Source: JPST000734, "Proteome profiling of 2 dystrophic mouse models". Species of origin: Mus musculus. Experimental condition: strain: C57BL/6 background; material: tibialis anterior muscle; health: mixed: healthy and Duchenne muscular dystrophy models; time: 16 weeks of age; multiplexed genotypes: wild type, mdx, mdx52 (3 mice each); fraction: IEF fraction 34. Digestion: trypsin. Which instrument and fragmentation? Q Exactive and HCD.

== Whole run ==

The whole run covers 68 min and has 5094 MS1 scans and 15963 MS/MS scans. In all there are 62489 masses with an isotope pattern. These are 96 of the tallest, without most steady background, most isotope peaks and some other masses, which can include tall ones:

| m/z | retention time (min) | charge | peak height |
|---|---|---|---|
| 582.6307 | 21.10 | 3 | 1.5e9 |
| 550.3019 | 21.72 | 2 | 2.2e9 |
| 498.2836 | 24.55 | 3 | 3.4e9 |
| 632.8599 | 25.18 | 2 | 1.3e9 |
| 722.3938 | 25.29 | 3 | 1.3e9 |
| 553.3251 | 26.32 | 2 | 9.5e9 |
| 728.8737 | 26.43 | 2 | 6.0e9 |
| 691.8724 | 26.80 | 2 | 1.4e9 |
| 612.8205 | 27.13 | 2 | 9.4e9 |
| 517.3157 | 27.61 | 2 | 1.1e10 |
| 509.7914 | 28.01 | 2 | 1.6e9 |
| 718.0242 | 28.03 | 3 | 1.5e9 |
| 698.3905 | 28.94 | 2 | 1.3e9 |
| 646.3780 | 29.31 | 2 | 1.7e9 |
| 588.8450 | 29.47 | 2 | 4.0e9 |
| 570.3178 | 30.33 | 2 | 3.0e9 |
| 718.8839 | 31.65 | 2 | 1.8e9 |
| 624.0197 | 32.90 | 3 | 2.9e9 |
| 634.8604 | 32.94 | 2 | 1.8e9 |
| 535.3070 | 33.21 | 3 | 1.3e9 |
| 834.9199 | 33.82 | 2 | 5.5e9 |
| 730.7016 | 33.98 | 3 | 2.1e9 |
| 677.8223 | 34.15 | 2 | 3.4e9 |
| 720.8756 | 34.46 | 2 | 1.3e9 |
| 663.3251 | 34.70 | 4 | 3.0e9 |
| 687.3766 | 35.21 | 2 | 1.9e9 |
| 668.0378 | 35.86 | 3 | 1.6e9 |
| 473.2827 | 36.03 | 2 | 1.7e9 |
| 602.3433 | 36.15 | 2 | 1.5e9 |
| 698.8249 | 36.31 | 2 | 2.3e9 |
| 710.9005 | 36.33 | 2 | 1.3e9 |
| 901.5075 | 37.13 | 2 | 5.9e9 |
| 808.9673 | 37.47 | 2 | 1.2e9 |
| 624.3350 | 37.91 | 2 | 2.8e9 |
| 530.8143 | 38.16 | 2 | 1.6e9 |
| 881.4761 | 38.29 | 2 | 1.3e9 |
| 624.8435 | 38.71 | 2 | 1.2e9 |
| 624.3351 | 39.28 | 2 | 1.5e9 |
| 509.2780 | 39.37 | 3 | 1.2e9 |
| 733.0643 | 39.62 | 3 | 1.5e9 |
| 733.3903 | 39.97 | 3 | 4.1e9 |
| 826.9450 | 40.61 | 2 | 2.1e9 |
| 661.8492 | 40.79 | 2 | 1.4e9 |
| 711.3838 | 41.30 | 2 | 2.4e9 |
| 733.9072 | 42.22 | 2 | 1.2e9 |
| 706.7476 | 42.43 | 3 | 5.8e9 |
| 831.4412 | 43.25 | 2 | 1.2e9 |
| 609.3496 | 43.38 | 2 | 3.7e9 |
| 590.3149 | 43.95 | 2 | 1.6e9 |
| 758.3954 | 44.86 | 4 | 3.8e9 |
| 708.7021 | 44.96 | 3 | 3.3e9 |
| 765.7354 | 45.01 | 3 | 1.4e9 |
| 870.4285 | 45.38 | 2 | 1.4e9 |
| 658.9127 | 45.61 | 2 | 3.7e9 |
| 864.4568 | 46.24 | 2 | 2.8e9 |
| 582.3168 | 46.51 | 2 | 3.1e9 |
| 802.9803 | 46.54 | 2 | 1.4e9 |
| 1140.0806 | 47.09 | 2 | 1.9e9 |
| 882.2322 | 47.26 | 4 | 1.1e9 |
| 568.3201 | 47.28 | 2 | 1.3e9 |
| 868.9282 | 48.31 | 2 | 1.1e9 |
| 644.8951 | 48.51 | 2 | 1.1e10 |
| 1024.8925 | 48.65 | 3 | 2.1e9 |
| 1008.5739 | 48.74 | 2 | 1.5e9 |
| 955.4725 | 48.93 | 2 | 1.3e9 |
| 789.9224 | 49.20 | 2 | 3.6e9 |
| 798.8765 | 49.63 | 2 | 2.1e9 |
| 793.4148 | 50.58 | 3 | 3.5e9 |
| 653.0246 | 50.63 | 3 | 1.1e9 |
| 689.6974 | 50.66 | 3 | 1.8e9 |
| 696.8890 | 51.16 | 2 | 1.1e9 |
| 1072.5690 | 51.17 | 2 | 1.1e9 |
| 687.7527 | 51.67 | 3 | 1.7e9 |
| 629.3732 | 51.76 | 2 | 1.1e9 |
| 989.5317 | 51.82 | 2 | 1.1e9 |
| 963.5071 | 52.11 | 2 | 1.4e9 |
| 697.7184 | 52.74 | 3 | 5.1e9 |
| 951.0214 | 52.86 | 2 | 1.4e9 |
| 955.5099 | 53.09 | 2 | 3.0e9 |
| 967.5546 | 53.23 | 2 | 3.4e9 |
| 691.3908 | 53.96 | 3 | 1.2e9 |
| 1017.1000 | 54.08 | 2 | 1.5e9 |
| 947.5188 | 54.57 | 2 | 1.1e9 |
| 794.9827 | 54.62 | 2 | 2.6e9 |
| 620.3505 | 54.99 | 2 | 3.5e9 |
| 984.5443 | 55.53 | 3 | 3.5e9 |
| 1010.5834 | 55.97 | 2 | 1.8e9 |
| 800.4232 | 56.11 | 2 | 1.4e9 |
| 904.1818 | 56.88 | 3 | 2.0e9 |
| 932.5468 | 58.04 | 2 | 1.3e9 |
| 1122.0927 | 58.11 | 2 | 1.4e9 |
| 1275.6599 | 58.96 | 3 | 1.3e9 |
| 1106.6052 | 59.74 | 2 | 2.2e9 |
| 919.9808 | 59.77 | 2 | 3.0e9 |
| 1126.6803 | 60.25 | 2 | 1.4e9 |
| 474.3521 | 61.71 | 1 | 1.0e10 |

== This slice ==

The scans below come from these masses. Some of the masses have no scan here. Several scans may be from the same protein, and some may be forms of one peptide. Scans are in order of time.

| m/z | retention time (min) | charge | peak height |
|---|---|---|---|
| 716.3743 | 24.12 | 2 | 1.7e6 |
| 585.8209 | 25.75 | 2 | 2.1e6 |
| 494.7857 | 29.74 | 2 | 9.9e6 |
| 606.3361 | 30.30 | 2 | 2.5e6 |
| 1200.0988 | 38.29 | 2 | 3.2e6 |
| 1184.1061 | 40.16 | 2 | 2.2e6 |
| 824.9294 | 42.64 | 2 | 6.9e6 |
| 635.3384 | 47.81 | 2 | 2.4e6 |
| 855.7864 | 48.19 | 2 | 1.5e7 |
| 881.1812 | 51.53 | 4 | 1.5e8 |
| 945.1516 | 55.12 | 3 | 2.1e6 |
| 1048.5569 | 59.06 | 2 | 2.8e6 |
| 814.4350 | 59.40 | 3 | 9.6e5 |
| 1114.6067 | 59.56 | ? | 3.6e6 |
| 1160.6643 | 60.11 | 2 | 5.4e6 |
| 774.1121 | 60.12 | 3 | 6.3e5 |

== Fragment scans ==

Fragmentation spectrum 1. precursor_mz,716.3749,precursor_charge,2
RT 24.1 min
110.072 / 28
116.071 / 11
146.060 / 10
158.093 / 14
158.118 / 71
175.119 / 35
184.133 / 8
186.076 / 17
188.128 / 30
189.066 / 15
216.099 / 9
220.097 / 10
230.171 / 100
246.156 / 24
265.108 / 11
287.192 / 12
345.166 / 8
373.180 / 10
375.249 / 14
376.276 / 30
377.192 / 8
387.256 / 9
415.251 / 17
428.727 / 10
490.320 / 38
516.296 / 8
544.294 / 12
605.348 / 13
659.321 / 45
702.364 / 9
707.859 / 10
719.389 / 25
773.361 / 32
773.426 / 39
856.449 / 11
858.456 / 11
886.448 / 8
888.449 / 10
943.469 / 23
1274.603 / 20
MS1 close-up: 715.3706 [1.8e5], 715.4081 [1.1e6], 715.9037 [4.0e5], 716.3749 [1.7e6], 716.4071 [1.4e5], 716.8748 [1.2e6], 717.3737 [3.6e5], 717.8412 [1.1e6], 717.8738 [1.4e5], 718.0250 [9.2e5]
Match: [TMT6plex]-GQEDNIGVNTR, probability 0.99
Protein: TRPM8 channel-associated factor 2 (Tcaf2, Q921K8)
Identified fragments: 158.093: y1-NH3, 175.119: y1, 230.171: cleaved tag, 287.192: b1, 373.180: y3-NH3, 387.256: a2, 415.251: b2, 516.296: a3, 544.294: b3, 659.321: b4, 707.859: precursor-NH3^2, 773.361: b5, 773.426: y7, 858.456: a6, 886.448: b6, 888.449: y8, 943.469: b7

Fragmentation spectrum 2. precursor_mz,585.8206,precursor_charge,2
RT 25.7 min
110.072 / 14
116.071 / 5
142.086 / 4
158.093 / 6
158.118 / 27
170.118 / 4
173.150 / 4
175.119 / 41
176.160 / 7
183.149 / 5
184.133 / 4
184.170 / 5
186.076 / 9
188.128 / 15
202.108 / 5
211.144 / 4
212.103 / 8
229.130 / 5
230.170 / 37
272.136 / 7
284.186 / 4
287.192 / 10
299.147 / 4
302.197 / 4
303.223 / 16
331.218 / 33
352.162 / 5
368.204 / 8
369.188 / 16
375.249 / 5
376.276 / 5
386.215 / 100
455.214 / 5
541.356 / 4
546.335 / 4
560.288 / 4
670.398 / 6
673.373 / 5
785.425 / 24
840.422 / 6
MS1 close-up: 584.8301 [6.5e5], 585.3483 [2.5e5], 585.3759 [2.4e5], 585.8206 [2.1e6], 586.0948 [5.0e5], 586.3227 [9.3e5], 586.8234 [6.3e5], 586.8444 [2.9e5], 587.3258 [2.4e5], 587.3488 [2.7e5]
Match: [TMT6plex]-TPLEDPNR, probability 0.98
Protein: Phosphorylase b kinase regulatory subunit beta (Phkb, Q7TSH2)
Identified fragments: 158.093: y1-NH3, 175.119: y1, 183.149: internal-PL-CO, 211.144: internal-PL, 212.103: internal-PN, 230.170: cleaved tag, 272.136: y2-NH3, 303.223: a1, 331.218: b1, 368.204: y3-H2O, 369.188: y3-NH3, 386.215: y3, 455.214: internal-PLED, 541.356: b3, 670.398: b4, 785.425: b5, 840.422: y7

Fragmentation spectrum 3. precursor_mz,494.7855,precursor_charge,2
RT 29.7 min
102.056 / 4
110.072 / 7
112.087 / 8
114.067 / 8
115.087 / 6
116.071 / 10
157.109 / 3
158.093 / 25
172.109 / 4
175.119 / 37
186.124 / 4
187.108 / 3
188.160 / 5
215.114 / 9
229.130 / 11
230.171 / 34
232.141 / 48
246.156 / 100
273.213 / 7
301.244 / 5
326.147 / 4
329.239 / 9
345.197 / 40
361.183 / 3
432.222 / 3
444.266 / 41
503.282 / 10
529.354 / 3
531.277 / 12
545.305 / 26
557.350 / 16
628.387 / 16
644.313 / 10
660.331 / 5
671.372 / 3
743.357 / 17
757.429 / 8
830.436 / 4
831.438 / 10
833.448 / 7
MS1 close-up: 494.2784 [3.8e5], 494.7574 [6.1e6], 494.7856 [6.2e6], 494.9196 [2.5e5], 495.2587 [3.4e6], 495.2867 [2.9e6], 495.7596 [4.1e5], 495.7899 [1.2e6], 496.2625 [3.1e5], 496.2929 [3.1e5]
Match: [TMT6plex]-VDIAEGR, probability 0.99
Protein: Eukaryotic translation initiation factor 4H (Eif4h, Q9WUK2)
Identified fragments: 102.056: immonium E, 112.087: immonium R-NH3, 157.109: y1-H2O, 158.093: y1-NH3, 175.119: y1, 215.114: y2-NH3, 230.171: cleaved tag, 232.141: y2, 301.244: a1, 329.239: b1, 361.183: y3, 432.222: y4, 444.266: b2, 529.354: a3, 545.305: y5, 557.350: b3, 628.387: b4, 660.331: y6, 757.429: b5

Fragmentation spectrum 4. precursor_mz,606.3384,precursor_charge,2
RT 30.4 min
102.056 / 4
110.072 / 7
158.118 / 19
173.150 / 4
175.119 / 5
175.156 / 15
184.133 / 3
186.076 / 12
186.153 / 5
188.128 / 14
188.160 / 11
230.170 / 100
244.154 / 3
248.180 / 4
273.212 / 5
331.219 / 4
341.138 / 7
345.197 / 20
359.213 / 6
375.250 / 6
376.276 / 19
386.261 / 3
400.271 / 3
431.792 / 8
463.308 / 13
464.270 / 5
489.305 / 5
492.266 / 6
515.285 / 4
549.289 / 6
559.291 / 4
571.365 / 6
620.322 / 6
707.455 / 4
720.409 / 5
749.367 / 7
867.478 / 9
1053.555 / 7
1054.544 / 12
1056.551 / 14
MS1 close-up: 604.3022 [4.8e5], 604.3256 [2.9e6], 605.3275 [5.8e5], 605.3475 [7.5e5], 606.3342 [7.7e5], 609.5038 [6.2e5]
Match: [TMT6plex]-DFGAESK[TMT6plex], probability 0.99
Protein: Serine/threonine-protein kinase SMG1 (Smg1, Q8BKX6)
Identified fragments: 102.056: immonium E, 230.170: cleaved tag, 345.197: b1, 376.276: y1, 463.308: y2, 464.270: a2, 492.266: b2, 549.289: b3, 620.322: b4, 720.409: y5, 749.367: b5, 867.478: y6

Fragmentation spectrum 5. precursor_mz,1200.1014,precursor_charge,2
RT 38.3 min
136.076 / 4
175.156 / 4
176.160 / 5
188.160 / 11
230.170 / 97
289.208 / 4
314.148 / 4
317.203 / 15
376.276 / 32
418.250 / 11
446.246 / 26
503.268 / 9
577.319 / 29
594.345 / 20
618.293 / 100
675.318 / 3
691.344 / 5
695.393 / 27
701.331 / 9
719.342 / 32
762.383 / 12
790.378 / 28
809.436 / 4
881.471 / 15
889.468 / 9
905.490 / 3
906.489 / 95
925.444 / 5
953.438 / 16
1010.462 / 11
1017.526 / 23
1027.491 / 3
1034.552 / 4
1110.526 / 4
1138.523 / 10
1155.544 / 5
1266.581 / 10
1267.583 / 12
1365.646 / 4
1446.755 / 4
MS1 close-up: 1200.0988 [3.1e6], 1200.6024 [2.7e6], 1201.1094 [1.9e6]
Match: [TMT6plex]-SEGDTAYGQQVQPNTW[Dioxidation]K[TMT6plex], probability 0.90
Protein: Lipoma-preferred partner homolog (Lpp, Q8BFW7)
Identified fragments: 136.076: immonium Y, 230.170: cleaved tag, 289.208: a1, 314.148: internal-GQQ, 317.203: b1, 376.276: y1, 418.250: a2, 446.246: b2, 503.268: b3, 577.319: y2-NH3, 594.345: y2, 618.293: b4, 691.344: a5, 695.393: y3, 701.331: b5-H2O, 719.342: b5, 762.383: a6, 790.378: b6, 809.436: y4, 889.468: y5-NH3, 906.489: y5, 925.444: a7, 953.438: b7, 1010.462: b8, 1017.526: y6-NH3, 1034.552: y6, 1110.526: a9, 1138.523: b9, 1266.581: b10, 1267.583: b10 iso1, 1365.646: b11, 1446.755: y10

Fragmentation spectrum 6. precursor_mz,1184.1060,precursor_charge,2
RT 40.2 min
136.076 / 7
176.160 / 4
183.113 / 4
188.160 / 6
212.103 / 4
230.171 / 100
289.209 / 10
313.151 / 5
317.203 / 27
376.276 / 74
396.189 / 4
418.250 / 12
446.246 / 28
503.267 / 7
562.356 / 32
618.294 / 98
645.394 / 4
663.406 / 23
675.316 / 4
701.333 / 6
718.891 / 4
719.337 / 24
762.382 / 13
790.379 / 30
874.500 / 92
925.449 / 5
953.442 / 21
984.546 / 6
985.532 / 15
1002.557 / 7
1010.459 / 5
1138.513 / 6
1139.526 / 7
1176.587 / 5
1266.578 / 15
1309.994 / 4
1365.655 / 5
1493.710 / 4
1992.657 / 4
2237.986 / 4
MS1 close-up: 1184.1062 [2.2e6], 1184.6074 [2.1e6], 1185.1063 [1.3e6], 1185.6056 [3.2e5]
Relative to scan 5, this peptide measures about 31.99 Da lighter. Recurring here: that scan's b5, b6, b7, b8, b9, b10, b11 and y1. Shifted by that mass: that scan's y2 to 562.356, y3 to 663.406, y5 to 874.500, y6 to 1002.557.
Match: [TMT6plex]-SEGDTAYGQQVQPNTWK[TMT6plex], probability 0.99
Protein: Lipoma-preferred partner homolog (Lpp, Q8BFW7)
Identified fragments: 136.076: immonium Y, 212.103: internal-PN, 230.171: cleaved tag, 289.209: a1, 313.151: internal-PNT, 317.203: b1, 376.276: y1, 418.250: a2, 446.246: b2, 503.267: b3, 562.356: y2, 618.294: b4, 645.394: y3-H2O, 663.406: y3, 701.333: b5-H2O, 719.337: b5, 762.382: a6, 790.379: b6, 874.500: y5, 925.449: a7, 953.442: b7, 984.546: y6-H2O, 985.532: y6-NH3, 1002.557: y6, 1010.459: b8, 1138.513: b9, 1139.526: b9 iso1, 1266.578: b10, 1365.655: b11, 1493.710: b12

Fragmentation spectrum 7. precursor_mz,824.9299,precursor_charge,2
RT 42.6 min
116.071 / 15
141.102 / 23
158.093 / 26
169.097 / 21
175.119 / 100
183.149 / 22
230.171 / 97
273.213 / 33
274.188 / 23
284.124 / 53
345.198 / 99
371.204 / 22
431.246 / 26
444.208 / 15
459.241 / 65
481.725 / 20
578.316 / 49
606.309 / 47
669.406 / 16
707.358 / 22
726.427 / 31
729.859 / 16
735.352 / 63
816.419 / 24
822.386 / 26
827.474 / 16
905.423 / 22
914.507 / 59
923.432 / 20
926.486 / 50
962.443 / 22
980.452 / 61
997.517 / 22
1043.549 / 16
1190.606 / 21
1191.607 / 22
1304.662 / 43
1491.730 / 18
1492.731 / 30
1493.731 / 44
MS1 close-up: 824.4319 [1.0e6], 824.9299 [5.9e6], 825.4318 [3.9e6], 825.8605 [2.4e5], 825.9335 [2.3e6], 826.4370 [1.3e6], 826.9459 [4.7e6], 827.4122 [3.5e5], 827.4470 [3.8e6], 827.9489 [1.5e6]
Match: [TMT6plex]-DNFESTGPLANVR, probability 0.99
Protein: Nitric oxide synthase 1 (Nos1, Q9Z0J4)
Identified fragments: 158.093: y1-NH3, 175.119: y1, 230.171: cleaved tag, 274.188: y2, 345.198: b1, 371.204: y3-NH3, 431.246: a2, 459.241: b2, 578.316: a3, 606.309: b3, 669.406: y6, 707.358: a4, 726.427: y7, 735.352: b4, 816.419: precursor-NH3^2, 822.386: b5, 827.474: y8, 905.423: b6-H2O, 914.507: y9, 923.432: b6, 962.443: b7-H2O, 980.452: b7, 1043.549: y10, 1304.662: y12

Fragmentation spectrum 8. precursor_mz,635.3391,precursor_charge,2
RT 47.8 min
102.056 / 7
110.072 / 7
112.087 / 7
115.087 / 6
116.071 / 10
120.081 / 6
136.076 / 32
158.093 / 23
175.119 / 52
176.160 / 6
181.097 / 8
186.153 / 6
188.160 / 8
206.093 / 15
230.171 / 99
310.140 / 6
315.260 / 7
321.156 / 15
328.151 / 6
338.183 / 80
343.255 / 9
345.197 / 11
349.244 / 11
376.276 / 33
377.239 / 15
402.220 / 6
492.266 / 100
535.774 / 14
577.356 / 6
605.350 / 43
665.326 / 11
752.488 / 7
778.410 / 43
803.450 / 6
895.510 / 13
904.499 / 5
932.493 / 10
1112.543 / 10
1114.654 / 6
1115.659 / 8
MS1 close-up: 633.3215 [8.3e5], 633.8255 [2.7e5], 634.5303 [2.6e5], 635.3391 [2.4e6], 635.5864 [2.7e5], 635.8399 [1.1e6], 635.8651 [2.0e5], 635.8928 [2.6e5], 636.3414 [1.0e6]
Match: [TMT6plex]-FDLPTEYR, probability 0.99
Protein: Endoribonuclease Dicer (Dicer1, Q8R418)
Identified fragments: 102.056: immonium E, 112.087: immonium R-NH3, 120.081: immonium F, 136.076: immonium Y, 158.093: y1-NH3, 175.119: y1, 230.171: cleaved tag, 310.140: internal-PTE-H2O, 321.156: y2-NH3, 328.151: internal-PTE, 338.183: y2, 349.244: a1, 377.239: b1, 492.266: b2, 577.356: a3, 605.350: b3, 665.326: y5, 778.410: y6, 803.450: b5, 904.499: a6, 932.493: b6

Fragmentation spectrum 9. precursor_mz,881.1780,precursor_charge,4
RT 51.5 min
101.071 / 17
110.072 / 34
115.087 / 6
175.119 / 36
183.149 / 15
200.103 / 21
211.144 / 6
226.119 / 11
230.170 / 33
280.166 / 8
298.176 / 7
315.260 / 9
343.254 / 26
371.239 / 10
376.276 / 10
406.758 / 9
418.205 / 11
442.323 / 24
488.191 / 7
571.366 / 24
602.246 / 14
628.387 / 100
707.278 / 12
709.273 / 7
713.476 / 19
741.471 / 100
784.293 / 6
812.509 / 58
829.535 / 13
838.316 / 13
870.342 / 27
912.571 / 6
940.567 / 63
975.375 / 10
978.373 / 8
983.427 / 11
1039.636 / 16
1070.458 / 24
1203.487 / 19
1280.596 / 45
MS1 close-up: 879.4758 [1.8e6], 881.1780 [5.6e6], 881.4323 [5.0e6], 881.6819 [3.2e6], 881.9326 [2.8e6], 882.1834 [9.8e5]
Match: [TMT6plex]-LVEGLAQVPQGHC[Carbamidomethyl]EEHLDPLSIYC[Carbamidomethyl]EQDR, probability 0.99
Protein: Tripartite motif-containing protein 72 (Trim72, Q1XH17)
Identified fragments: 101.071: immonium Q, 110.072: immonium H, 175.119: y1, 183.149: internal-PL-CO, 200.103: internal-AQ, 211.144: internal-PL, 226.119: internal-PQ, 230.170: cleaved tag, 280.166: internal-PLS-H2O, 298.176: internal-PLS, 315.260: a1, 343.254: b1, 418.205: y3, 442.323: b2, 571.366: b3, 628.387: b4, 707.278: y5, 709.273: internal-PQGHC[Carbamidomethyl]E, 713.476: a5, 741.471: b5, 812.509: b6, 870.342: y6, 912.571: a7, 940.567: b7, 983.427: y7, 1039.636: b8, 1070.458: y8, 1280.596: y10

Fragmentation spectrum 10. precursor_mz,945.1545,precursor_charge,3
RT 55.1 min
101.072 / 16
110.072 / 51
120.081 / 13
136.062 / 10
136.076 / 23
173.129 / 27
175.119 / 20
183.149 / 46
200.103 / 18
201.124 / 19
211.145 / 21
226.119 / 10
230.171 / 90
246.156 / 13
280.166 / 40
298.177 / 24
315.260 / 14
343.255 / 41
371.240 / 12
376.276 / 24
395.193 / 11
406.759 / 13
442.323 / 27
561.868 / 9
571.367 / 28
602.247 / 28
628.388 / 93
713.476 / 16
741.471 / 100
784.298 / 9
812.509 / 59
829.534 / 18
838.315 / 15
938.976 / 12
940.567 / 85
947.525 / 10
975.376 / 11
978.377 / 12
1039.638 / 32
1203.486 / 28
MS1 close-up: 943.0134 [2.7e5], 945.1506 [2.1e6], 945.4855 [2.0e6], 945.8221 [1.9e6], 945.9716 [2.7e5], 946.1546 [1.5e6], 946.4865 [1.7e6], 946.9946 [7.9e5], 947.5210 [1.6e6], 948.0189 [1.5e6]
Relative to scan 9, this peptide measures about 688.24 Da lighter. Shared peaks include scan 9's b1, b2, b3, b4, b5, b6, b7 and b8.
Match: [TMT6plex]-LVEGLAQVPQGHC[Carbamidomethyl]EEHLDPLSIY, probability 0.90
Protein: Tripartite motif-containing protein 72 (Trim72, Q1XH17)
Identified fragments: 101.072: immonium Q, 110.072: immonium H, 136.076: immonium Y, 173.129: internal-LS-CO, 183.149: internal-PL-CO, 200.103: internal-AQ, 201.124: internal-LS, 211.145: internal-PL, 226.119: internal-PQ, 230.171: cleaved tag, 280.166: internal-PLS-H2O, 298.177: internal-PLS, 315.260: a1, 343.255: b1, 442.323: b2, 571.367: b3, 628.388: b4, 713.476: a5, 741.471: b5, 812.509: b6, 938.976: b15^2, 940.567: b7, 1039.638: b8

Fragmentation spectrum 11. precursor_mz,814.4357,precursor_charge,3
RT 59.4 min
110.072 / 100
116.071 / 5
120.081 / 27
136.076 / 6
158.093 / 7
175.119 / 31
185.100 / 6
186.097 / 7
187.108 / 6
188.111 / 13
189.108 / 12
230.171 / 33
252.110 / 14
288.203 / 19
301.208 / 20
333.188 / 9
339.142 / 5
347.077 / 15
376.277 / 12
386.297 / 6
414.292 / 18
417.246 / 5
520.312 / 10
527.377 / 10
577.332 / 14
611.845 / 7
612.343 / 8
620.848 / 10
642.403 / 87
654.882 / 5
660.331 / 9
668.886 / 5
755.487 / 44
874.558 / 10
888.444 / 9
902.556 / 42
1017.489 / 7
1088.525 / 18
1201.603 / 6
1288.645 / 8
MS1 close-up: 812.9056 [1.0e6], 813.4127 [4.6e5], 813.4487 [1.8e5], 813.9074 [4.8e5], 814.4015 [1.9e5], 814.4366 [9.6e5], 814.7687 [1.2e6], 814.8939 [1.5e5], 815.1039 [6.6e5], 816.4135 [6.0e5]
Match: [TMT6plex]-AIIDLFHNSIAEVENEELR, probability 0.99
Protein: Nischarin (Nisch, Q80TM9)
Identified fragments: 110.072: immonium H, 120.081: immonium F, 158.093: y1-NH3, 175.119: y1, 230.171: cleaved tag, 252.110: internal-HN, 288.203: y2, 301.208: b1, 339.142: internal-HNS, 386.297: a2, 414.292: b2, 417.246: y3, 520.312: b7^2, 527.377: b3, 577.332: b8^2, 611.845: b9-H2O^2, 612.343: b9-H2O^2 iso1, 620.848: b9^2, 642.403: b4, 660.331: y5, 755.487: b5, 874.558: a6, 888.444: y7, 902.556: b6, 1017.489: y8, 1088.525: y9, 1201.603: y10, 1288.645: y11

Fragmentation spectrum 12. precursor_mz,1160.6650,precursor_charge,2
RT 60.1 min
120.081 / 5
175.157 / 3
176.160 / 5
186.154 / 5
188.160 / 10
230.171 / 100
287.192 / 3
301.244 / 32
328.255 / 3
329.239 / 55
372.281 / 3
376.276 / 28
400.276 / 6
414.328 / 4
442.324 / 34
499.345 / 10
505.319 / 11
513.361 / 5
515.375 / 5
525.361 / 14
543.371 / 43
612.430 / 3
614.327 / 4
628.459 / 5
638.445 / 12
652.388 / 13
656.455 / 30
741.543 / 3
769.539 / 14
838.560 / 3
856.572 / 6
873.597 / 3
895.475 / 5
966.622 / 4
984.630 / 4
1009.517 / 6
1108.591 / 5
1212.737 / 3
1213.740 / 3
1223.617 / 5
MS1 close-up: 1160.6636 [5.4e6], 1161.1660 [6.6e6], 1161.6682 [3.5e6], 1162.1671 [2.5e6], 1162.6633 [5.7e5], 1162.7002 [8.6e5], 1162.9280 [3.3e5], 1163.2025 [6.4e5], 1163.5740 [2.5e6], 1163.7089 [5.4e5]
Match: [TMT6plex]-VLTLLSQIDVNNEFEK[TMT6plex], probability 0.99
Protein: MKIAA0225 protein (Nup205, Q6ZQG1)
Identified fragments: 120.081: immonium F, 230.171: cleaved tag, 301.244: a1, 329.239: b1, 376.276: y1, 414.328: a2, 442.324: b2, 505.319: y2, 515.375: a3, 525.361: b3-H2O, 543.371: b3, 628.459: a4, 638.445: b4-H2O, 652.388: y3, 656.455: b4, 741.543: a5, 769.539: b5, 838.560: b6-H2O, 856.572: b6, 895.475: y5, 966.622: b7-H2O, 984.630: b7, 1009.517: y6, 1108.591: y7, 1212.737: b9, 1213.740: b9 iso1, 1223.617: y8

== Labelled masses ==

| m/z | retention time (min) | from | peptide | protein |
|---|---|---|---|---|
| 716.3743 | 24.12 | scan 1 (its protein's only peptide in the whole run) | [TMT6plex]-GQEDNIGVNTR | Tcaf2 (rests on one peptide) |
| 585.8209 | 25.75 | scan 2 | [TMT6plex]-TPLEDPNR | Phkb |
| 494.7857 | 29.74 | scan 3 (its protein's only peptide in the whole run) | [TMT6plex]-VDIAEGR | Eif4h (rests on one peptide) |
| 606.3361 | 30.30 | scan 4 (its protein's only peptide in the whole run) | [TMT6plex]-DFGAESK[TMT6plex] | Smg1 (rests on one peptide) |
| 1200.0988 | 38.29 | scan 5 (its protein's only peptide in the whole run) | [TMT6plex]-SEGDTAYGQQVQPNTW[Dioxidation]K[TMT6plex] | Lpp (rests on one peptide) |
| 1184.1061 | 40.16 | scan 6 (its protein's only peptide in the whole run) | [TMT6plex]-SEGDTAYGQQVQPNTWK[TMT6plex] | Lpp (rests on one peptide) |
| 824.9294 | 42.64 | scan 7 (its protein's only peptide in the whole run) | [TMT6plex]-DNFESTGPLANVR | Nos1 (rests on one peptide) |
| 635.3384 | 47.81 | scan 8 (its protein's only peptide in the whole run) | [TMT6plex]-FDLPTEYR | Dicer1 (rests on one peptide) |
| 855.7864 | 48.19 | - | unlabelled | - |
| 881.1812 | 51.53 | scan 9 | [TMT6plex]-LVEGLAQVPQGHC[Carbamidomethyl]EEHLDPLSIYC[Carbamidomethyl]EQDR | Trim72 |
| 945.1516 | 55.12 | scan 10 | [TMT6plex]-LVEGLAQVPQGHC[Carbamidomethyl]EEHLDPLSIY | Trim72 |
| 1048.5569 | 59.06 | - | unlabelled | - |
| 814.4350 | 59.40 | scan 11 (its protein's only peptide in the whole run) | [TMT6plex]-AIIDLFHNSIAEVENEELR | Nisch (rests on one peptide) |
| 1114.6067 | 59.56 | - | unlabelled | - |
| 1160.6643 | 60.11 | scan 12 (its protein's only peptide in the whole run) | [TMT6plex]-VLTLLSQIDVNNEFEK[TMT6plex] | Nup205 (rests on one peptide) |
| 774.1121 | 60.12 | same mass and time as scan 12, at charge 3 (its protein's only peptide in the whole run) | [TMT6plex]-VLTLLSQIDVNNEFEK[TMT6plex] | Nup205 (rests on one peptide) |

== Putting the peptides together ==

- Scans 9 and 10: 2 peptides of Tripartite motif-containing protein 72 (Trim72, Q1XH17). These scans cover residues 74-101 of its 477 residues.